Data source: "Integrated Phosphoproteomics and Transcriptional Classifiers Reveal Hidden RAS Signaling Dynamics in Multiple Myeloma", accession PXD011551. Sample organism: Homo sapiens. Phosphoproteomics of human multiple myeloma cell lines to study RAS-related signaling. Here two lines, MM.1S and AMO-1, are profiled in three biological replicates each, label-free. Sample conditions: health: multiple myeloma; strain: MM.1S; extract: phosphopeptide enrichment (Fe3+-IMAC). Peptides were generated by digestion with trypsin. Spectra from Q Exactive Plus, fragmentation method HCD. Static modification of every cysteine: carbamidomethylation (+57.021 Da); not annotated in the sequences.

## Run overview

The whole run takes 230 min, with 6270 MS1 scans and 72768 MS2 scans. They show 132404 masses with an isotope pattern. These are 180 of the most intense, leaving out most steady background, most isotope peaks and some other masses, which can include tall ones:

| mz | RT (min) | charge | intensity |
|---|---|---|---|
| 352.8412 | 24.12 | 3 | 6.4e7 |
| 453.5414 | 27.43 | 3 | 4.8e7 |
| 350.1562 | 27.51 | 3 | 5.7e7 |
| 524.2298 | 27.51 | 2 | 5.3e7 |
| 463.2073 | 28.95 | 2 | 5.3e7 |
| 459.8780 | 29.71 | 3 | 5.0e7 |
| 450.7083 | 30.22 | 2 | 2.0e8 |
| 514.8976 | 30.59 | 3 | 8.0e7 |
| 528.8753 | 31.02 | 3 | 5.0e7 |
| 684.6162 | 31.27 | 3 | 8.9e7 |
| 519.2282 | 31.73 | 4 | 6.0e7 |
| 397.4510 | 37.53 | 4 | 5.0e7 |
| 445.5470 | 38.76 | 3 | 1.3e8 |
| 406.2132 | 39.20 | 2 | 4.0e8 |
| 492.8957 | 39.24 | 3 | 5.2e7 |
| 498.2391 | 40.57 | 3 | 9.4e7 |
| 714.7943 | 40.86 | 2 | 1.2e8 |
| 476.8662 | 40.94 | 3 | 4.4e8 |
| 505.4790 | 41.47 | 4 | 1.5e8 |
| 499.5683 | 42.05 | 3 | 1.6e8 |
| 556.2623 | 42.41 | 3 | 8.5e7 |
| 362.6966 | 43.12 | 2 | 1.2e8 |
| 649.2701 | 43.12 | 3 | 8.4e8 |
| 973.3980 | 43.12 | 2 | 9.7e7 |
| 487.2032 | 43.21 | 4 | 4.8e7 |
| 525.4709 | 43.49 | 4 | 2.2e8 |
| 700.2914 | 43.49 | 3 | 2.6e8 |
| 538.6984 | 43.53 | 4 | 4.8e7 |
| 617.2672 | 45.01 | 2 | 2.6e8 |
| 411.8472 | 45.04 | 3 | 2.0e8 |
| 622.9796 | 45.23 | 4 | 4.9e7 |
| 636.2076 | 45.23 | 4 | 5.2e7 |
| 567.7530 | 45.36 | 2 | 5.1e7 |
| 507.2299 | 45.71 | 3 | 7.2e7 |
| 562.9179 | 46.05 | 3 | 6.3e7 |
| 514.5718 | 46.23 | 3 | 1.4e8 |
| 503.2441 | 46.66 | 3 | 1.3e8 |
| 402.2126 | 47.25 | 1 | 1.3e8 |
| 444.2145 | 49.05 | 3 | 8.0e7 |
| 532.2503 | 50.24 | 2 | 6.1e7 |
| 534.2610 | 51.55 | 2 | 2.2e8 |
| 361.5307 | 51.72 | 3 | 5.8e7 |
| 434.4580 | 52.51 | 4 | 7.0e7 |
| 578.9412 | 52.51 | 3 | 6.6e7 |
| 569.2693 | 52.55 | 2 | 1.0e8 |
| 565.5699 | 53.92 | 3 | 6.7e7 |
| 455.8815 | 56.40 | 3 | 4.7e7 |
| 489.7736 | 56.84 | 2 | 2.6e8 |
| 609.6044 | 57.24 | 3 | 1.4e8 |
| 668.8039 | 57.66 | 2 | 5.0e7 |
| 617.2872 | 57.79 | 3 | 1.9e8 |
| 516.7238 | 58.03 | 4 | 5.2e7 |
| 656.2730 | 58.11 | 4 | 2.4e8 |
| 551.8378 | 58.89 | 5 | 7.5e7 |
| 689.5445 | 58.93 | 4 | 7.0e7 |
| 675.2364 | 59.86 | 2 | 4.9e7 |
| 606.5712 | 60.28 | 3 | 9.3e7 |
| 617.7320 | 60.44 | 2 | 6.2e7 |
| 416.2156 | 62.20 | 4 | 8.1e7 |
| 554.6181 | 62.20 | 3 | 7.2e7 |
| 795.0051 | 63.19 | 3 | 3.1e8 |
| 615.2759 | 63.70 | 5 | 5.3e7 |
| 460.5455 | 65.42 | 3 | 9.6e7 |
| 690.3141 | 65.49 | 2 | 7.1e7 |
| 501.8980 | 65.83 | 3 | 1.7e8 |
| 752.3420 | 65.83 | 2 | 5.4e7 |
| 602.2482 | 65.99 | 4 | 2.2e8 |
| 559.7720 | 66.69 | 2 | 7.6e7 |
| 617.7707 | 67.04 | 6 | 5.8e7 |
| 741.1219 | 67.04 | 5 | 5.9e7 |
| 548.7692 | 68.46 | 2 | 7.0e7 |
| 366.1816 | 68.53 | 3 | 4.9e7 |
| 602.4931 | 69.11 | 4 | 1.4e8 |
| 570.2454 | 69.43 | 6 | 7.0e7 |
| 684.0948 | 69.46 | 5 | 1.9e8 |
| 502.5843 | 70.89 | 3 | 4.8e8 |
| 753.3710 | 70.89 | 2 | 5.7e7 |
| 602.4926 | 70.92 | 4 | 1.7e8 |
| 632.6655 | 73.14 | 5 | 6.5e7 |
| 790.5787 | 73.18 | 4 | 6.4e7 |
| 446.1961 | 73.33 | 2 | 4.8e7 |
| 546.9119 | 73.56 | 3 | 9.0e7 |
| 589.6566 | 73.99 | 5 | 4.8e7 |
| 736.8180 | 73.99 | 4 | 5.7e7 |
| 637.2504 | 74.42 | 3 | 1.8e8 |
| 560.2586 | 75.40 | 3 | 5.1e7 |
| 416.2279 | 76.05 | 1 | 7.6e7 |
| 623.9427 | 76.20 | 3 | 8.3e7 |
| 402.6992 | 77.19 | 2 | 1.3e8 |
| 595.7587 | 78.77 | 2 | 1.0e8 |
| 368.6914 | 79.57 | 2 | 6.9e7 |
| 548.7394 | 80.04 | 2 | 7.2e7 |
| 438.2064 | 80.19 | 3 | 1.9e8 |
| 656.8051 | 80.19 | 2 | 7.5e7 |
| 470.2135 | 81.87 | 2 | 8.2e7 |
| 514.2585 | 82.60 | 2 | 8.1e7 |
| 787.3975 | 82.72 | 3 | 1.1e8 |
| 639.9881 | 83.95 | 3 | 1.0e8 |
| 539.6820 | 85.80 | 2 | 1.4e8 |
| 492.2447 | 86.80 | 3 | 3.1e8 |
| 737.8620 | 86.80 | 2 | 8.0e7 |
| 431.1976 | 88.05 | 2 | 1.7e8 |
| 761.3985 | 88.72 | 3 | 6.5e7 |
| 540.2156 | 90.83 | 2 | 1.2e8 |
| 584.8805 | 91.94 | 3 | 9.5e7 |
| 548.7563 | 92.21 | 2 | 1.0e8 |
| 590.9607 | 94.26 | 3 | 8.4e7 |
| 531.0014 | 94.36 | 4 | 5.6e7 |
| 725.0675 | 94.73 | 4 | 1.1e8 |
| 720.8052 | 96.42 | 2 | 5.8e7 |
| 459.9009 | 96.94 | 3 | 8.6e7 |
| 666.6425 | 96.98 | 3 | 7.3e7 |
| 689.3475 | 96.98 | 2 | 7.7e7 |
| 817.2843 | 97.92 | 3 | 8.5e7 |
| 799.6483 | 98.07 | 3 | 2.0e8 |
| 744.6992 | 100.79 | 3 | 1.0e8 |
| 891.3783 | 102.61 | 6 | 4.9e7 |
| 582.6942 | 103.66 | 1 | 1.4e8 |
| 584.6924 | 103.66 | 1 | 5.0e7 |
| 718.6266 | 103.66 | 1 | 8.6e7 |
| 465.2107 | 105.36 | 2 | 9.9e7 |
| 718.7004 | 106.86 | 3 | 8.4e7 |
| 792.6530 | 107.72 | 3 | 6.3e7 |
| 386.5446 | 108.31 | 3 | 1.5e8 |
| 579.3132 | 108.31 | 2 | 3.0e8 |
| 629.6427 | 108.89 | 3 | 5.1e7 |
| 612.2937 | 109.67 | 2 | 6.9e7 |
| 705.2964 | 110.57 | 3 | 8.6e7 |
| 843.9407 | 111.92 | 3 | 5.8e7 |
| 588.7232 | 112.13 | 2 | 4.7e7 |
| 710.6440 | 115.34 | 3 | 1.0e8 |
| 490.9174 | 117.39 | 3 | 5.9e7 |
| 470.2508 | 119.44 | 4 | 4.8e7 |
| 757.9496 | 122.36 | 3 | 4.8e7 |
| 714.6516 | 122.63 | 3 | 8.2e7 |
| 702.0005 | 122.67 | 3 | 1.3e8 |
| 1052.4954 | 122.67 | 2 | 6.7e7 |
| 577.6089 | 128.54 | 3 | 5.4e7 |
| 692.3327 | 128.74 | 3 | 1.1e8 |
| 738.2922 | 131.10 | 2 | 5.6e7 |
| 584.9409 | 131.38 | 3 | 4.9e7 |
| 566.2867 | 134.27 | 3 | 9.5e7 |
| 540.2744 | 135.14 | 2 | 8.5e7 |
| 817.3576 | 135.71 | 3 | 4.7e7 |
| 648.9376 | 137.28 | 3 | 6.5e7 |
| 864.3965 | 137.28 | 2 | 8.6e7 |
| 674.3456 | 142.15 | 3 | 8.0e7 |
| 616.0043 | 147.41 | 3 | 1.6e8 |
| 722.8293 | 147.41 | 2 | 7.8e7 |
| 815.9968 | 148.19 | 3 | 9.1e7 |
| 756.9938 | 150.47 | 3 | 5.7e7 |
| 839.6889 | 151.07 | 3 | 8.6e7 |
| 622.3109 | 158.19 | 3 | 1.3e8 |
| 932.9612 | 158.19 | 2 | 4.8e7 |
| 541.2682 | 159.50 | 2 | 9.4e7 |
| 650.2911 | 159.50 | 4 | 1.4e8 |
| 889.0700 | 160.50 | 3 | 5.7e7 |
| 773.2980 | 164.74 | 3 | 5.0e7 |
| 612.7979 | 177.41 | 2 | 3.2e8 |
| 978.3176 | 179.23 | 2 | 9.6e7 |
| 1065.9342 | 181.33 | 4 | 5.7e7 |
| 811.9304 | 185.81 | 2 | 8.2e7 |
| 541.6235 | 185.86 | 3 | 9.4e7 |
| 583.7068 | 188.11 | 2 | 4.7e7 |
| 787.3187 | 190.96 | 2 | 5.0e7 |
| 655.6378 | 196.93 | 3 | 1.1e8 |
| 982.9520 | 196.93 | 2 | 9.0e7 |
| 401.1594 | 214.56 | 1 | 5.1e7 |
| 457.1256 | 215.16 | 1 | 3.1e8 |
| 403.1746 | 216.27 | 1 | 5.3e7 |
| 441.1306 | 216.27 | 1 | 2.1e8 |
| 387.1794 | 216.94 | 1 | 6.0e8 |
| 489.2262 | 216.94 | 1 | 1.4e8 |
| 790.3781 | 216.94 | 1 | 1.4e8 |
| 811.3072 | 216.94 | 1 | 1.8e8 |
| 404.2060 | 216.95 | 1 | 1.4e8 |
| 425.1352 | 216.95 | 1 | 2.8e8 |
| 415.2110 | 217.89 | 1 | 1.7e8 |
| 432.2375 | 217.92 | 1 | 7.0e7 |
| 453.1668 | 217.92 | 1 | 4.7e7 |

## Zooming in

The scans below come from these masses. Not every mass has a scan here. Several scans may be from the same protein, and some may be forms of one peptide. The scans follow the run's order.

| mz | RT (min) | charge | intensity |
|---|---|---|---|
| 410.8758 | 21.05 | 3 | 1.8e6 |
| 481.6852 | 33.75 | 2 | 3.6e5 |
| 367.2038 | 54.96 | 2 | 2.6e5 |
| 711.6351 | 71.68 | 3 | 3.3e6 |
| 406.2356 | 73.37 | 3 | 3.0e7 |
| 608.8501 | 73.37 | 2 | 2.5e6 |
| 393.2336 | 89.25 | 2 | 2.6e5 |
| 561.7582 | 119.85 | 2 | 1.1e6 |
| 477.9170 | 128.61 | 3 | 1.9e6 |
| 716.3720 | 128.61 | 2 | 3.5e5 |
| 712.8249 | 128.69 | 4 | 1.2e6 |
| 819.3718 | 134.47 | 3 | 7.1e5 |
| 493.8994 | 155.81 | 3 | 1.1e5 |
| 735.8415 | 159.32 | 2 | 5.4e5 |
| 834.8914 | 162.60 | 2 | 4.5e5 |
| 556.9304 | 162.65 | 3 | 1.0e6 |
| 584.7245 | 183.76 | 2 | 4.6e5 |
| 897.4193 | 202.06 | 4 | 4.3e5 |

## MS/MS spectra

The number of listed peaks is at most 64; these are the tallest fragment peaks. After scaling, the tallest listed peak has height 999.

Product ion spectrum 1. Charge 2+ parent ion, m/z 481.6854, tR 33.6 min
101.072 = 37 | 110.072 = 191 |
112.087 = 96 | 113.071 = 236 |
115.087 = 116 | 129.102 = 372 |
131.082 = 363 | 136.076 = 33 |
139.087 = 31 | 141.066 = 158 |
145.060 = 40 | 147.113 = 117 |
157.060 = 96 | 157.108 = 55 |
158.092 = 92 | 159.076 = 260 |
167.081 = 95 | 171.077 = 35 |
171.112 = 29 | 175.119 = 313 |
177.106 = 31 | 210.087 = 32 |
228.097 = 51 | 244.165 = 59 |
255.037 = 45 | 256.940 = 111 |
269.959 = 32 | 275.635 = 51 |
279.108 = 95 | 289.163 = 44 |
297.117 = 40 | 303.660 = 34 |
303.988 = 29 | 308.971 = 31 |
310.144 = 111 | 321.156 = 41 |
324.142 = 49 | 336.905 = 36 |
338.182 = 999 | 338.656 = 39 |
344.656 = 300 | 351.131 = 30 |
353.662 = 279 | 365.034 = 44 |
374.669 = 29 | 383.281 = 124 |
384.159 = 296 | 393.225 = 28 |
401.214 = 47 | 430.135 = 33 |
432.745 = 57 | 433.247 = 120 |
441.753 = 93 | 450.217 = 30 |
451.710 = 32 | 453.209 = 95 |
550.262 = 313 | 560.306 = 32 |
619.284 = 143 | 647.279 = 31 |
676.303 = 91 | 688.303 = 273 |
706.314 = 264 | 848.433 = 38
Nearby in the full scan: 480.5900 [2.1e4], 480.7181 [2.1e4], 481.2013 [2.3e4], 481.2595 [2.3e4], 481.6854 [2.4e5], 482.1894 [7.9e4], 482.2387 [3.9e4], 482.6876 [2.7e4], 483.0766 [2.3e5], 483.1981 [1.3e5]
Explained peaks:
y2 338.182
a2 131.082
y1 175.119
y4 550.262
y6-H3PO4++ 353.662
y6-H3PO4 706.314
b2 159.076
b2-H2O 141.066
y5-H3PO4 619.284
y5-H3PO4++ 310.144
imm(R-NH3) 112.087
y3 453.209
y1-NH3 158.092
y1-H2O 157.108
y4++ 275.635
b3-H2O 228.097
int. SS(+79.97) 255.037
y2-NH3 321.156
imm(Y) 136.076
Match: GTSS(+79.97)PDYR
Confidence: 0.99
Source protein: TBC1 domain family member 9B (TBC1D9B, Q66K14)

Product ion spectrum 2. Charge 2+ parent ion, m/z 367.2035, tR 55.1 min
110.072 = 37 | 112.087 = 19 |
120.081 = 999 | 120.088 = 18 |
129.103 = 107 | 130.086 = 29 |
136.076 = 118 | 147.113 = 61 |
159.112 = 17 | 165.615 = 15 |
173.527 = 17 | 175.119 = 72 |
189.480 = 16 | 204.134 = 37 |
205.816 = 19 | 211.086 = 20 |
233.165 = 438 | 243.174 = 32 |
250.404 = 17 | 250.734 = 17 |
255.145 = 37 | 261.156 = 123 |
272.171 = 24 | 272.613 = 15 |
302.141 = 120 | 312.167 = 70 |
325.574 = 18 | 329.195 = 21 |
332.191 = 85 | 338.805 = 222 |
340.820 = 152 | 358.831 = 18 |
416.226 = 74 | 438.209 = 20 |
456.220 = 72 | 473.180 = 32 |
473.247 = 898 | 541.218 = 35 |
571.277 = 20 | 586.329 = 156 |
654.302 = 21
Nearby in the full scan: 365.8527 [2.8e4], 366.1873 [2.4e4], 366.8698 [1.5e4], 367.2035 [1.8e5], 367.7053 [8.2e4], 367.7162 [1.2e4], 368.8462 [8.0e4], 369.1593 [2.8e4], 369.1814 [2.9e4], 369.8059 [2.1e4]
Explained peaks:
imm(F) 120.081
y5 473.247
a2 233.165
y6 586.329
b2 261.156
y4 416.226
y1 175.119
y5-NH3 456.220
y3-NH3 312.167
y2-NH3 255.145
y2 272.171
y3 329.195
imm(R-NH3) 112.087
Match: FLGSGPR
Confidence: 0.99
Source protein: Fumarate hydratase, mitochondrial (FH, P07954)

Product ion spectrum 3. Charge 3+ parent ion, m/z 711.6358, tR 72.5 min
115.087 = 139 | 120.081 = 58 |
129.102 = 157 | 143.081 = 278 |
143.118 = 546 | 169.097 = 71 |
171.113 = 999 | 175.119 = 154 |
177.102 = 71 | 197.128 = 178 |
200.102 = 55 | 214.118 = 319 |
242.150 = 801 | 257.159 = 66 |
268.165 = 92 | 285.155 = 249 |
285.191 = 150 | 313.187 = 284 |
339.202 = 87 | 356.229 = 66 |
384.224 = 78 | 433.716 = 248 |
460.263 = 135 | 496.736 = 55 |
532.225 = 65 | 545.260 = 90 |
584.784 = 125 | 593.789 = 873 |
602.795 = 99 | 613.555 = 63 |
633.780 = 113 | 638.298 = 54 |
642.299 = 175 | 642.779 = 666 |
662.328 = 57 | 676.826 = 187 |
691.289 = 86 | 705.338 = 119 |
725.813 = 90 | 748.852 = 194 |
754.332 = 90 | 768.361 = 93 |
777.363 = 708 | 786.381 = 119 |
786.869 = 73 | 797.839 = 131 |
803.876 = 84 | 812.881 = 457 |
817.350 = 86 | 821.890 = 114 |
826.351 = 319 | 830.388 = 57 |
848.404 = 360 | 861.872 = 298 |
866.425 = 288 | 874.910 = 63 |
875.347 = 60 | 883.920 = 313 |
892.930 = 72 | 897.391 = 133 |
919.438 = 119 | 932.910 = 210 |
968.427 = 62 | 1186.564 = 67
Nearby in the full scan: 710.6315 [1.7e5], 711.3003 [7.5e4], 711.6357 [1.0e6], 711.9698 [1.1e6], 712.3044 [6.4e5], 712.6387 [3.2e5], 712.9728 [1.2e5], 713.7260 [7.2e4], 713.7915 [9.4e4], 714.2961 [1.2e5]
Explained peaks:
b2 171.113
y11-H3PO4++ 593.789
b3 242.150
y11++ 642.779
a2 143.118
int. AAA 214.118
y16-H3PO4++ 826.351
y17-H3PO4++ 861.872
y7 866.425
b4 313.187
int. AA 143.081
int. AAAA 285.155
y7++ 433.716
y19-H3PO4++ 932.910
y1 175.119
a4 285.191
int. AA-CO 115.087
y3 460.263
y18-H3PO4++ 897.391
y15-H3PO4++ 797.839
y13-H3PO4++ 725.813
y14-H3PO4++ 754.332
y10-H3PO4++ 545.260
b5 384.224
y11-H3PO4 1186.564
a5 356.229
y20-H3PO4++ 968.427
y16++ 875.347
int. AAG 200.102
y9-H3PO4++ 496.736
Match: VAAAAGSGPS(+79.97)PPGS(+79.97)PGHDRER
Confidence: 0.99
Source protein: Phosphatidylinositol 4-kinase type 2-alpha (PI4K2A, Q9BTU6)

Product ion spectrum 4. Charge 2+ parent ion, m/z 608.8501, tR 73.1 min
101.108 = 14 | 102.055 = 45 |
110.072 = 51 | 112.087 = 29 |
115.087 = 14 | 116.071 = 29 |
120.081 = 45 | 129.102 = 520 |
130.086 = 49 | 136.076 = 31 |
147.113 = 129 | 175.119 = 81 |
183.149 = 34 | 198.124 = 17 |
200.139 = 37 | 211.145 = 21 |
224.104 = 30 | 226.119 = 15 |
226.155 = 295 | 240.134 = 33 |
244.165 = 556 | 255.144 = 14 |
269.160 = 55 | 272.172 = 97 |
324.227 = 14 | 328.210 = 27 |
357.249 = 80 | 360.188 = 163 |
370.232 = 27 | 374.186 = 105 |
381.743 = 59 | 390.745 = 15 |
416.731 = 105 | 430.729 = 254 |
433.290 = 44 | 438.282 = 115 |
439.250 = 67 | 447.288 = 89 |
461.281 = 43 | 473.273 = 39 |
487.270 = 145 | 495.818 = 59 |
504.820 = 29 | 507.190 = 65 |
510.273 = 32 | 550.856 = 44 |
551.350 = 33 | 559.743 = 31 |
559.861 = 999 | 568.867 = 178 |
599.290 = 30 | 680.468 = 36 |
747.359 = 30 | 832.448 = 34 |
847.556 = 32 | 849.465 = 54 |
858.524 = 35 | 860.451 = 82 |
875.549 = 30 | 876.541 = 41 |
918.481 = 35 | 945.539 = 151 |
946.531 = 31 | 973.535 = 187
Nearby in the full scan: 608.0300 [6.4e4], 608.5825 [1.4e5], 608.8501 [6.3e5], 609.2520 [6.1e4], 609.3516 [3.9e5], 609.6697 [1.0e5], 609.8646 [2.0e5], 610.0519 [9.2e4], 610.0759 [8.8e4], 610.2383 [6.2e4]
Explained peaks:
prec-H3PO4++ 559.861
y2 244.165
y1-H2O 129.102
y2-H2O 226.155
b7++ 430.729
b8 973.535
a8 945.539
b8++ 487.270
y1 147.113
b8-H3PO4++ 438.282
b6++ 374.186
b7 860.451
y3 357.249
b4-H3PO4 439.250
b7-H3PO4++ 381.743
y1-NH3 130.086
y6 680.468
int. PI-CO 183.149
b6 747.359
b8-H3PO4 875.549
imm(R-NH3) 112.087
b3 370.232
int. PI 211.145
int. PIL 324.227
imm(K) 101.108
Match: GRRS(+79.97)PILLPK
Confidence: 0.99
Source protein: Protein bicaudal D homolog 2 (BICD2, Q8TD16)

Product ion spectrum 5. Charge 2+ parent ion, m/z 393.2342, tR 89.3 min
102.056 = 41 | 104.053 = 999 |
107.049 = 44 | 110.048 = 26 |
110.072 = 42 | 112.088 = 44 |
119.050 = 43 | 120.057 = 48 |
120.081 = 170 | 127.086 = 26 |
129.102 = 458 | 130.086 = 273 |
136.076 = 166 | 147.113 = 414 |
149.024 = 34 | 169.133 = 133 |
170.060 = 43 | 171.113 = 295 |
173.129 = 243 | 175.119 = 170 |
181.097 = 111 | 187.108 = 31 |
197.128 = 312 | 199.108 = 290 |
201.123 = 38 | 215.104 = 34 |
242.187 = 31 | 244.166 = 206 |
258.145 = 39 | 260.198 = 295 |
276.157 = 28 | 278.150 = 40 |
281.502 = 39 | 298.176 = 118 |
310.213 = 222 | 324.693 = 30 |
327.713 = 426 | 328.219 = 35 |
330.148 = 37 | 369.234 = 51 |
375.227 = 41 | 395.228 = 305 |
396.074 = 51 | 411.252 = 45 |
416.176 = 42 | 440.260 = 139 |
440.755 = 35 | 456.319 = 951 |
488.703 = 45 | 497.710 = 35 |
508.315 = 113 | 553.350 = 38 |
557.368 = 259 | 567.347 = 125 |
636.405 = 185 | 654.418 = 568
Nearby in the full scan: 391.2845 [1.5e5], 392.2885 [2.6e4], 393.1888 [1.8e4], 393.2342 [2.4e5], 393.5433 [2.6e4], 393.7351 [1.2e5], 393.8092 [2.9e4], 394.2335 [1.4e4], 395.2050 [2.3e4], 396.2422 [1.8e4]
Explained peaks:
imm(M) 104.053
y4 456.319
y6 654.418
y1-H2O 129.102
y6++ 327.713
y1 147.113
int. PV 197.128
int. PTPV 395.228
y2 260.198
int. PT-CO 171.113
int. PT 199.108
y1-NH3 130.086
y5 557.368
int. PVI 310.213
y6-H2O 636.405
int. PV-CO 169.133
int. TPV 298.176
int. PTPVI 508.315
int. PT-H2O 181.097
b3 330.148
y2-H2O 242.187
Match: MPTPVIK
Confidence: 0.90
Source protein: Fumarate hydratase, mitochondrial (FH, P07954)

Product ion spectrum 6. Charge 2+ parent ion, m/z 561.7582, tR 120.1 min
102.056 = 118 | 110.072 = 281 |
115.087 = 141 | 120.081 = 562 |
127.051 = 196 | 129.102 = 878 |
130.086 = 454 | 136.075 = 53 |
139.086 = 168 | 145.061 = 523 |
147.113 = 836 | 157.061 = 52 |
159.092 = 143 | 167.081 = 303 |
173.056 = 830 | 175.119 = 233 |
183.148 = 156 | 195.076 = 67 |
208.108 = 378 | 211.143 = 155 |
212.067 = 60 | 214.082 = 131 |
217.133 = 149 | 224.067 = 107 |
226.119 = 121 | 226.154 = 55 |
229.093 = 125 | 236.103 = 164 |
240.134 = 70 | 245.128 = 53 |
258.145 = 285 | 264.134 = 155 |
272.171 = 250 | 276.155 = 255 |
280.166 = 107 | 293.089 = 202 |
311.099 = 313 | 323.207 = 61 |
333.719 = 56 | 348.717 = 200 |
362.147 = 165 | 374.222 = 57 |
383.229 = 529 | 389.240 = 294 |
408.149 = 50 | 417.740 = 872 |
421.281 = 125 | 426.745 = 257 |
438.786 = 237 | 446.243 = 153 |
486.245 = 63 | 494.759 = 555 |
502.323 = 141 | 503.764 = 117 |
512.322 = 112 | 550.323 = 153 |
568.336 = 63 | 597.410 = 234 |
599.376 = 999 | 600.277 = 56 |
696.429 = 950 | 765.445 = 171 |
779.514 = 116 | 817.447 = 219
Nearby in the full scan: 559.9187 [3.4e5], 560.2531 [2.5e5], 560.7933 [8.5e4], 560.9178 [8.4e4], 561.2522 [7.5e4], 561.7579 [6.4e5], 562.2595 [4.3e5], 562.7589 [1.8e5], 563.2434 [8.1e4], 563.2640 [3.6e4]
Explained peaks:
y5 599.376
y6 696.429
y1-H2O 129.102
y1 147.113
b2 173.056
y7-H3PO4++ 383.229
a2 145.061
y1-NH3 130.086
y3 389.240
y2-H2O 258.145
y8-H3PO4++ 426.745
y2 276.155
y6++ 348.717
y7-H3PO4 765.445
int. PL-CO 183.148
int. PL 211.143
int. PPLLE 550.323
y4 502.323
int. PPLL 421.281
imm(E) 102.056
Match: DGSS(+79.97)PPLLEK
Confidence: 0.98
Source protein: BCL-6 corepressor (BCOR, Q6W2J9)

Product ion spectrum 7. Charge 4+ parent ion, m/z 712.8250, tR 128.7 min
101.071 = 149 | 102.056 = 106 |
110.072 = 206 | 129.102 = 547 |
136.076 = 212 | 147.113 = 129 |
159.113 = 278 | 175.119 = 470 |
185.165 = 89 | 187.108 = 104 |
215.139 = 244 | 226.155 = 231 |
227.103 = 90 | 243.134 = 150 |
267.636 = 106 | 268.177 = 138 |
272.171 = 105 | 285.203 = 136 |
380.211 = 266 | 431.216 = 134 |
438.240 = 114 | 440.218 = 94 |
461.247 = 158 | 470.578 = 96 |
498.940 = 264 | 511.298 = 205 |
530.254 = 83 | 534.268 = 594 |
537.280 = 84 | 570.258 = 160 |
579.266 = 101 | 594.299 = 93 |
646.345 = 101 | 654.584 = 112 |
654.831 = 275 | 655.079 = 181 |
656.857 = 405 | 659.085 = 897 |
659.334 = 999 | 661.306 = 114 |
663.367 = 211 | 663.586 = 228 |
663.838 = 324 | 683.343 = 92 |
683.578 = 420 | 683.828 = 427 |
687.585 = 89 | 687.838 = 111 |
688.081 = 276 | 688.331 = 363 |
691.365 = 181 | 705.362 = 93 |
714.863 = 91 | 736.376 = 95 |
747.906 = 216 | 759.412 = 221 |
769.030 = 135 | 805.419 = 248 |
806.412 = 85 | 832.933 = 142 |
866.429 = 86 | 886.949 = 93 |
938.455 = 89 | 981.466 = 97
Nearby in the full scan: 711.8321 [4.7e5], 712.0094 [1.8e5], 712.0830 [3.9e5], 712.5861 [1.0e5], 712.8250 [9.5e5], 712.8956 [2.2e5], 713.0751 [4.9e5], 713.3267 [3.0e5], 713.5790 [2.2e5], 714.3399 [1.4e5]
Explained peaks:
y4 534.268
y1 175.119
y11++ 656.857
prec-H3PO4++++ 13C 688.331
prec-H3PO4++++ 688.081
y6++ 380.211
y14-H3PO4++ 805.419
y6 759.412
y13-H3PO4++ 747.906
imm(Y) 136.076
b4 511.298
y12-H3PO4++ 691.365
imm(Q) 101.071
b2-NH3 268.177
b2 285.203
y11+++ 438.240
imm(E) 102.056
y4++ 267.636
b10-H3PO4++ 579.266
b8-H3PO4++ 440.218
y15-H3PO4++ 886.949
Match: KRPEPSS(+79.97)DYDLS(+79.97)PAKQEPKPFDR via the M+1 peak
Confidence: 0.50
Alternative assignments: KRPEPS(+79.97)SDYDLS(+79.97)PAKQEPKPFDR via the M+1 peak, 0.40
Source protein: BCL-6 corepressor (BCOR, Q6W2J9)

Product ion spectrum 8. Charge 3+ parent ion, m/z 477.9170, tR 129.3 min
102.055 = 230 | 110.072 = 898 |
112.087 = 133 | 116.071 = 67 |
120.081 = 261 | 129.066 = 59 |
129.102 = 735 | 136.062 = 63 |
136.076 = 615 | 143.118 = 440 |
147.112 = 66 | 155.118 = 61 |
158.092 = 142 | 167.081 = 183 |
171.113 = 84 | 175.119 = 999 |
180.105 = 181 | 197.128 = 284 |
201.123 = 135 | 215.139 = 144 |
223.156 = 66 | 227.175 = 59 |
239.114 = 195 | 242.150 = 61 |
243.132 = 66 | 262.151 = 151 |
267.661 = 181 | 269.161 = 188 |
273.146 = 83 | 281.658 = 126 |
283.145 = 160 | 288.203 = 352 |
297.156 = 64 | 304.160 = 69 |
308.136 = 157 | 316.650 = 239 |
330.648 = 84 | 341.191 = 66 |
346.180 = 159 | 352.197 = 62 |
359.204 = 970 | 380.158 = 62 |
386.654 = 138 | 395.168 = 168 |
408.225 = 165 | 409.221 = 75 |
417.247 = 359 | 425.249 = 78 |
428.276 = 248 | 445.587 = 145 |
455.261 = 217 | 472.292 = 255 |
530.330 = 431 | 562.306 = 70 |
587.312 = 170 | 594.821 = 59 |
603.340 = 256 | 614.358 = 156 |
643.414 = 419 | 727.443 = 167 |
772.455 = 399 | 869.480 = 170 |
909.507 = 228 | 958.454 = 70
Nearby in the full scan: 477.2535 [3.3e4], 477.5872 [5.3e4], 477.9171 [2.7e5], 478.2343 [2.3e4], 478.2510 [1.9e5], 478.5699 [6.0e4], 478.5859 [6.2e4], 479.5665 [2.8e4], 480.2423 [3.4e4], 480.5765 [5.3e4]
Explained peaks:
y1 175.119
imm(H) 110.072
y4 530.330
y5 643.414
y6 772.455
y3 417.247
y10-H3PO4++ 603.340
imm(E) 102.055
y7 909.507
y7++ 455.261
b6++ 395.168
b6-H3PO4++ 346.180
y1-NH3 158.092
b6-NH3++ 386.654
imm(R-NH3) 112.087
b5-H3PO4++ 281.658
b5++ 330.648
b4-H3PO4 425.249
b5-H3PO4 562.306
y2 304.160
Match: KNS(+79.97)IHELLLER
Confidence: 0.99
Source protein: Protein phosphatase Slingshot homolog 2 (SSH2, Q76I76)

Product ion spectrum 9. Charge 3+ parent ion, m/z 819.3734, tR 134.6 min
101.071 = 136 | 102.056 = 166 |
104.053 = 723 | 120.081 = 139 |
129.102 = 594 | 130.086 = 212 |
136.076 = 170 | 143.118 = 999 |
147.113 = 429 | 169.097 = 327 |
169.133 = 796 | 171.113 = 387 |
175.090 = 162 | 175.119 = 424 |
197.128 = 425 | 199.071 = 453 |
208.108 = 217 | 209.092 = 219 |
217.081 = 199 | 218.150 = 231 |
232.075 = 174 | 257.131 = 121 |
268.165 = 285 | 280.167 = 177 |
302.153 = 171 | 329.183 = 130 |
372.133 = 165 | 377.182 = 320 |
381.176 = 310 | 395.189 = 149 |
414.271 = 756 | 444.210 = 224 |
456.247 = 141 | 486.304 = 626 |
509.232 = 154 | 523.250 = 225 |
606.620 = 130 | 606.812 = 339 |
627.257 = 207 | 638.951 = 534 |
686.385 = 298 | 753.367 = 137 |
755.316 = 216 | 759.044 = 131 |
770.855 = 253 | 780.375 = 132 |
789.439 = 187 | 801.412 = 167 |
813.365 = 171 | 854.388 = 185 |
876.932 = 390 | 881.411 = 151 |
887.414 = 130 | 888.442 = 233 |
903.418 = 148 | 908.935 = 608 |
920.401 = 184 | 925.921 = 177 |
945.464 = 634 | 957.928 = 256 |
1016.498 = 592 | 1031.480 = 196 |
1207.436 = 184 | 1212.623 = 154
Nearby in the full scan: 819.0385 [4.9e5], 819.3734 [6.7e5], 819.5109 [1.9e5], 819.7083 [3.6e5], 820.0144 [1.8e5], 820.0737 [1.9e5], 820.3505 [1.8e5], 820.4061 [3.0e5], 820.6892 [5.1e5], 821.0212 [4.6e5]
Explained peaks:
imm(M) 104.053
y4 486.304
y17-H3PO4++ 908.935
y1 175.119
int. PPAD 381.176
y17++ 957.928
b5-H2O 523.250
y7++ 444.210
b2-NH3 209.092
b2-H2O 208.108
b10-H2O 1031.480
y7-H3PO4 789.439
y17-CH4SO++ 925.921
prec-NH3+++ 813.365
imm(E) 102.056
int. PPADQ 509.232
b4-NH3 395.189
b9-H2O 903.418
a1 101.071
y7 887.414
Match: QPVSEPPADQVASDM(+15.99)PHS(+79.97)PTLR via the M+1 peak
Confidence: 0.60
Source protein: BCL-6 corepressor (BCOR, Q6W2J9), if the peptide is right

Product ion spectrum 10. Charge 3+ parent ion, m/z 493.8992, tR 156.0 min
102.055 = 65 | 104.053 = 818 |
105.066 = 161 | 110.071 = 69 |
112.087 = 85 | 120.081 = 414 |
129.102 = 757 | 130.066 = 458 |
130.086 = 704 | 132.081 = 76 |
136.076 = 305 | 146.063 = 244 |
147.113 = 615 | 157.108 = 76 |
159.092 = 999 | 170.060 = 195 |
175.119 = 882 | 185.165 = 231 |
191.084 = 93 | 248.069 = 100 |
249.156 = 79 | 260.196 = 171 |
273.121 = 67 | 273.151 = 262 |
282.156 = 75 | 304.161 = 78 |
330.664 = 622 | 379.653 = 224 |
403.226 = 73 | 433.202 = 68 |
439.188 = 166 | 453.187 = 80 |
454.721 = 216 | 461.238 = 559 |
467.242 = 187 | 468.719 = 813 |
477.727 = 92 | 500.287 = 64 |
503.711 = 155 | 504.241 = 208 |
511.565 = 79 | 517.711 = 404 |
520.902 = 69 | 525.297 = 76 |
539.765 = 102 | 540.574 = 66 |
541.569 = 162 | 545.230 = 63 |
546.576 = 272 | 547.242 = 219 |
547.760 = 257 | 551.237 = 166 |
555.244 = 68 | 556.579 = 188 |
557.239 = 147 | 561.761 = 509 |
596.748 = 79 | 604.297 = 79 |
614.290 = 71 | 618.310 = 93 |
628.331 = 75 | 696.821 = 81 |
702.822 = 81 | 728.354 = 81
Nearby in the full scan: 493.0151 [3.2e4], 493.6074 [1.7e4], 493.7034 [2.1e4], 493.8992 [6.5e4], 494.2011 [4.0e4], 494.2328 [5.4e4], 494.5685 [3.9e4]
Explained peaks:
imm(W) 159.092
b7-H3PO4++ 468.719
y1-H2O 129.102
y1-NH3 130.086
b5-H3PO4++ 330.664
y1 147.113
prec-H3PO4+++ 461.238
b8-H3PO4++ 561.761
imm(F) 120.081
b7++ 517.711
imm(Y) 136.076
b4-H3PO4++ 273.151
b5++ 379.653
y2 260.196
imm(R-NH3) 112.087
b6++ 453.187
b2++ 157.108
imm(E) 102.055
Match: RRYS(+79.97)DFEWLK
Confidence: 0.99
Source protein: Sorting nexin-12 (SNX12, Q9UMY4)

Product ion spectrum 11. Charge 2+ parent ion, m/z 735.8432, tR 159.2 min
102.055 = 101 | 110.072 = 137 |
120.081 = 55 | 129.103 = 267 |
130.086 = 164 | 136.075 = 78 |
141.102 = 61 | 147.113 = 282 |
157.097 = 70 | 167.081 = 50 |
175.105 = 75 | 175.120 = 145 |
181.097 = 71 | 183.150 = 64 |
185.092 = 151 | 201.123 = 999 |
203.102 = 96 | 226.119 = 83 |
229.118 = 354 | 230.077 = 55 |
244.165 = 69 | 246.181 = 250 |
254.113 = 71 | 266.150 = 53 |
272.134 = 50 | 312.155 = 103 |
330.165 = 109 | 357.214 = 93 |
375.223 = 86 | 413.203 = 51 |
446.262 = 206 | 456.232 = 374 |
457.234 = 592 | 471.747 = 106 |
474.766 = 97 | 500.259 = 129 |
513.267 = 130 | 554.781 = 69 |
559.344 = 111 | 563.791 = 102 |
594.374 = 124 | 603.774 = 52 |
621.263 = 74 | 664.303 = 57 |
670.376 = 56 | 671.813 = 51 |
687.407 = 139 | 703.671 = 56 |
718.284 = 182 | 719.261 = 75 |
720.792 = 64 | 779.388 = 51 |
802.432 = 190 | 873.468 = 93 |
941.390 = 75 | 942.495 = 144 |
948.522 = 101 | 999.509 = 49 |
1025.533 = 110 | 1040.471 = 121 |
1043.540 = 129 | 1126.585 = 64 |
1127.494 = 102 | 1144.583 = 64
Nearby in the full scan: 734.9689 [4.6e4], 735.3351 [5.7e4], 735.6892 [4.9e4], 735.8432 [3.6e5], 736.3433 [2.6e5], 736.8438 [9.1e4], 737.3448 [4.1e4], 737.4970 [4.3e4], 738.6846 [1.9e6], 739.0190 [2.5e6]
Explained peaks:
a2 201.123
b2 229.118
y1 147.113
y1-H2O 129.103
y2 246.181
y4 446.262
y7 802.432
y1-NH3 130.086
int. TT-H2O 185.092
y9-H3PO4 942.495
y6 687.407
y10-H3PO4 1043.540
y9 1040.471
y5 559.344
b3 330.165
y9-H3PO4++ 471.747
b3-H2O 312.155
imm(E) 102.055
int. TT 203.102
y3-H2O 357.214
y8 873.468
y3 375.223
y11-H3PO4 1144.583
y6-NH3 670.376
b4-H2O 413.203
Match: DITTS(+79.97)ADQIAEVK
Confidence: 0.99
Source protein: Protein phosphatase Slingshot homolog 2 (SSH2, Q76I76)

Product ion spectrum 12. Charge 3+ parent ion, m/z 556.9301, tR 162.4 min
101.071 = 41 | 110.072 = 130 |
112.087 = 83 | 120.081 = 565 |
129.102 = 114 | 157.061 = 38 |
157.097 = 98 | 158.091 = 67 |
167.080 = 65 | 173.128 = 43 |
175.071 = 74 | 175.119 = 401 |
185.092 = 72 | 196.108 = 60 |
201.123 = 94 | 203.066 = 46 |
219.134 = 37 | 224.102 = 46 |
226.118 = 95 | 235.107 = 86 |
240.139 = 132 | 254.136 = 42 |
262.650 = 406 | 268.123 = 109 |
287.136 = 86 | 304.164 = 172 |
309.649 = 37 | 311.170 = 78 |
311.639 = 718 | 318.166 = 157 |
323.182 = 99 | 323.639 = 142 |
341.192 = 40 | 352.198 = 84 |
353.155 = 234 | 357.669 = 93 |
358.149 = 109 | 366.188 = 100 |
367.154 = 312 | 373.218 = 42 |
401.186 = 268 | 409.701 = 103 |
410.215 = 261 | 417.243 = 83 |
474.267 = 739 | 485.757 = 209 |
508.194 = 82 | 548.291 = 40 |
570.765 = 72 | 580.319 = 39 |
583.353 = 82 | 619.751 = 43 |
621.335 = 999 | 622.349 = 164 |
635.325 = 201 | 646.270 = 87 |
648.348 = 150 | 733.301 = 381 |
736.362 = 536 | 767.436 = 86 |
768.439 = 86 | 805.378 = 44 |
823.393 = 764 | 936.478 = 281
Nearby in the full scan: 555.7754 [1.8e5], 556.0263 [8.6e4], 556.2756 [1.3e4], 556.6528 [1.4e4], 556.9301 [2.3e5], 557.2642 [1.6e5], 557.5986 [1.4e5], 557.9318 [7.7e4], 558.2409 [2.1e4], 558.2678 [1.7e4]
Explained peaks:
y5 621.335
y7 823.393
y4 474.267
imm(F) 120.081
y6 736.362
y1 175.119
b6 733.301
b6++ 367.154
y8 936.478
b4-H3PO4 410.215
b6-H3PO4 635.325
y2 304.164
b6-H3PO4++ 318.166
b6-H2O++ 358.149
b3-H2O 323.182
a2 157.097
int. PQ 226.118
int. LS 201.123
int. PRS(+79.97)PQ 646.270
y2-NH3 287.136
imm(R-NH3) 112.087
y3 417.243
b4 508.194
y5++ 311.170
int. SD-CO 175.071
b2 185.092
y1-NH3 158.091
b2-H2O 167.080
int. SD 203.066
y7-H2O 805.378
int. LS-CO 173.128
b5-H3PO4++ 254.136
imm(Q) 101.071
b3 341.192
Match: SPRS(+79.97)PQLSDFGLER
Confidence: 0.90
Alternative assignments: S(+79.97)PRSPQLSDFGLER, 0.10
Source protein: Spindle and kinetochore-associated protein 3 (SKA3, Q8IX90)

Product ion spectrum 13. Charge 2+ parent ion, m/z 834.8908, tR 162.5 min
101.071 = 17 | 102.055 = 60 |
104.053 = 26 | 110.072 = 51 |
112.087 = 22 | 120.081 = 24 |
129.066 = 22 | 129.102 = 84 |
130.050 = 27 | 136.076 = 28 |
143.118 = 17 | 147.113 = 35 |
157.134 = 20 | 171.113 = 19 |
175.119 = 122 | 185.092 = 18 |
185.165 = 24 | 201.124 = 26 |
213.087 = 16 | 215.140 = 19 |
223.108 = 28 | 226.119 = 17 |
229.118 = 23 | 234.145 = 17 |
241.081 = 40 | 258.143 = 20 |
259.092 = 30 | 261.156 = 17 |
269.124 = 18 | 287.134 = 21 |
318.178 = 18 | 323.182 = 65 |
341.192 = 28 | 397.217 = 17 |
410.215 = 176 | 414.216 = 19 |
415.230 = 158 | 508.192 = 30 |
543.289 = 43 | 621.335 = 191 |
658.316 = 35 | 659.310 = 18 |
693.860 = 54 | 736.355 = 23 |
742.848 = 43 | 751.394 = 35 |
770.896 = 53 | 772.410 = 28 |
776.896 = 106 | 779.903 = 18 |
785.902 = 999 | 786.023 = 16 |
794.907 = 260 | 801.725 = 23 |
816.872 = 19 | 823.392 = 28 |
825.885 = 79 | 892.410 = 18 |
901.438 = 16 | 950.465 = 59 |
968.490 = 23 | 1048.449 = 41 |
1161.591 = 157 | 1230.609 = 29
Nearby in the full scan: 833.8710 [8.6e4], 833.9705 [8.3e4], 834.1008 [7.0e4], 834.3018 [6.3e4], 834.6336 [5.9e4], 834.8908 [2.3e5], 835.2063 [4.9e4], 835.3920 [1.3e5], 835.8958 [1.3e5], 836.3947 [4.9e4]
Same neutral mass as scan 12, in a different charge state and at about the same time. Shared peaks include that scan's b2, b3, b4, y1, y5, y6 and y7.
Explained peaks:
prec-H3PO4++ 785.902
y5 621.335
b4-H3PO4 410.215
y10 1161.591
y1 175.119
prec-H2O++ 825.885
b3-H2O 323.182
imm(E) 102.055
b9-H3PO4 950.465
y12-H3PO4++ 693.860
y12++ 742.848
b9 1048.449
b4 508.192
y11-H3PO4 1230.609
y7 823.392
b3 341.192
int. LS 201.124
imm(F) 120.081
y6 736.355
imm(R-NH3) 112.087
y2-NH3 287.134
int. GL 171.113
b2 185.092
int. GL-CO 143.118
imm(Q) 101.071
int. PQ 226.119
Match: SPRS(+79.97)PQLSDFGLER
Confidence: 0.99
Source protein: Spindle and kinetochore-associated protein 3 (SKA3, Q8IX90)

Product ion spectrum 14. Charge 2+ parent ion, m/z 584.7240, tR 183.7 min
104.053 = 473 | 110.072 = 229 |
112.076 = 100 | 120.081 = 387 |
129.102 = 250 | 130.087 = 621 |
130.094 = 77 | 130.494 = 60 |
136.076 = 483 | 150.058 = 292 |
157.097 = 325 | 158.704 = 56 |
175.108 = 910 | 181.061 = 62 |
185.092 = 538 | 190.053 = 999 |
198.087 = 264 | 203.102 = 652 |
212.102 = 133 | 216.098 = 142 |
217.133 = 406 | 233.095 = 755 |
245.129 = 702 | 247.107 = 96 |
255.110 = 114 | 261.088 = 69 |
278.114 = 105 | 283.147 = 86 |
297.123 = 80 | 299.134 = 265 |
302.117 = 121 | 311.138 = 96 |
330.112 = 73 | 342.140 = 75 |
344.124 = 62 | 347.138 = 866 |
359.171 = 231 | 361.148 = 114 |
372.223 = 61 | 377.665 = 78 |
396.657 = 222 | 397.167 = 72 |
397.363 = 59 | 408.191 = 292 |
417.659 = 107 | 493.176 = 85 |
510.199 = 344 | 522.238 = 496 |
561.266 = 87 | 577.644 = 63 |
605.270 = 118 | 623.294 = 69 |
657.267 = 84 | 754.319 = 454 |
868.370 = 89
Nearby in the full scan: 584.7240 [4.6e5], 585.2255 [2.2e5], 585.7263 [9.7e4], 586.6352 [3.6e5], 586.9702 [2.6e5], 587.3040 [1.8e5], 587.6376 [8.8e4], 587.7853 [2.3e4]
Explained peaks:
a2 175.108
y3-H3PO4 347.138
y2-H3PO4 233.095
int. PF 245.129
b2 203.102
b2-H2O 185.092
int. NPFY 522.238
imm(Y) 136.076
imm(M) 104.053
y6-H3PO4 754.319
int. PF-CO 217.133
imm(F) 120.081
y4-H3PO4 510.199
y1 150.058
int. PFY 408.191
b3-H2O 299.134
int. TN-H2O 198.087
int. NPF 359.171
int. TN 216.098
int. NP 212.102
int. YN 278.114
int. FY 311.138
y7-H3PO4 868.370
b5 561.266
y5-H3PO4 657.267
b4-NH3 397.167
Match: TTNPFYNT(+79.97)M
Confidence: 0.95
Source protein: Protein phosphatase Slingshot homolog 2 (SSH2, Q76I76)

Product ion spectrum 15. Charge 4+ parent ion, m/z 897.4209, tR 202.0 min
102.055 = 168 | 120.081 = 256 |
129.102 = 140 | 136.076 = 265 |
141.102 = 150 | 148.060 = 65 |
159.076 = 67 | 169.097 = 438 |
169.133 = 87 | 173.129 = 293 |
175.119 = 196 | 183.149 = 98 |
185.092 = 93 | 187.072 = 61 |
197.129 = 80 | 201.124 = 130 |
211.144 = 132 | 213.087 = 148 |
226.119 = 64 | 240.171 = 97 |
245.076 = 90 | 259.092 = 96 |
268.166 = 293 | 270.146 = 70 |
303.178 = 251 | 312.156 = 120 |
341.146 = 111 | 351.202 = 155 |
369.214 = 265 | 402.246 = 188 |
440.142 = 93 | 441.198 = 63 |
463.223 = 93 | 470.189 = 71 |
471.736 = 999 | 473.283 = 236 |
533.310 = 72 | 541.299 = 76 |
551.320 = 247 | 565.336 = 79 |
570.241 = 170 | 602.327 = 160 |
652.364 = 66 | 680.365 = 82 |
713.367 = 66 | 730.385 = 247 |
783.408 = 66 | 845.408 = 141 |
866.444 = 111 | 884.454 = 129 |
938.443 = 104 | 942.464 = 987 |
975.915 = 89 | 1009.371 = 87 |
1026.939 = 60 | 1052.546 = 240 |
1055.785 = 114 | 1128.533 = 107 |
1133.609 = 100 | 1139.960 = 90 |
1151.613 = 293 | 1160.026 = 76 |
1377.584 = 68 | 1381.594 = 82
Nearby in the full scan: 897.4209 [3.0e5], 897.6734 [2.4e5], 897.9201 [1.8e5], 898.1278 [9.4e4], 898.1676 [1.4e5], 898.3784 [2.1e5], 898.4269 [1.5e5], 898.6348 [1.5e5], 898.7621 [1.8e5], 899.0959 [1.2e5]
Explained peaks: no assignments
Match: none found

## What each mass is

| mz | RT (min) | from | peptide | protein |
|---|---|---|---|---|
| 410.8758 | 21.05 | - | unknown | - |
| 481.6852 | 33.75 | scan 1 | GTSS(+79.97)PDYR | TBC1D9B |
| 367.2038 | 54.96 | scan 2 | FLGSGPR | FH |
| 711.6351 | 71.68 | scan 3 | VAAAAGSGPS(+79.97)PPGS(+79.97)PGHDRER | PI4K2A |
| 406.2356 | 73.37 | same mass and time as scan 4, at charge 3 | GRRS(+79.97)PILLPK | BICD2 |
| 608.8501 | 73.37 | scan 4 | GRRS(+79.97)PILLPK | BICD2 |
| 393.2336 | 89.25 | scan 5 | MPTPVIK | FH |
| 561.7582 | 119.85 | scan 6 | DGSS(+79.97)PPLLEK | BCOR |
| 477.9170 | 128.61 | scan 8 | KNS(+79.97)IHELLLER | SSH2 |
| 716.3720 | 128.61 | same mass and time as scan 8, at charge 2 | KNS(+79.97)IHELLLER | SSH2 |
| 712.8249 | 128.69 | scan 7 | KRPEPSS(+79.97)DYDLS(+79.97)PAKQEPKPFDR via the M+1 peak (site uncertain) | BCOR |
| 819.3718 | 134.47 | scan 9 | QPVSEPPADQVASDM(+15.99)PHS(+79.97)PTLR via the M+1 peak (uncertain) | BCOR, if the peptide is right |
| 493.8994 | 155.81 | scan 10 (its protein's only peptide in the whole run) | RRYS(+79.97)DFEWLK | SNX12 (rests on one peptide) |
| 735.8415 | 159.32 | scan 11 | DITTS(+79.97)ADQIAEVK | SSH2 |
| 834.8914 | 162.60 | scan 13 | SPRS(+79.97)PQLSDFGLER | SKA3 |
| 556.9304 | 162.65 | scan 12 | SPRS(+79.97)PQLSDFGLER (site uncertain) | SKA3 |
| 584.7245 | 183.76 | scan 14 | TTNPFYNT(+79.97)M | SSH2 |
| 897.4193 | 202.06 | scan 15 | unknown | - |

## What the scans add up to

- Scans 2 and 5: 2 peptides of Fumarate hydratase, mitochondrial (FH, P07954). These scans cover residues 88-94 and 344-350 of its 510 residues.
- Scans 6 and 7: 2 peptides of BCL-6 corepressor (BCOR, Q6W2J9). These scans cover residues 420-429 and 1399-1421 of its 1755 residues. Scan 9 may belong here too.
- Scans 8, 11 and 14: 3 peptides of Protein phosphatase Slingshot homolog 2 (SSH2, Q76I76). These scans cover residues 483-495, 782-792 and 1415-1423 of its 1423 residues.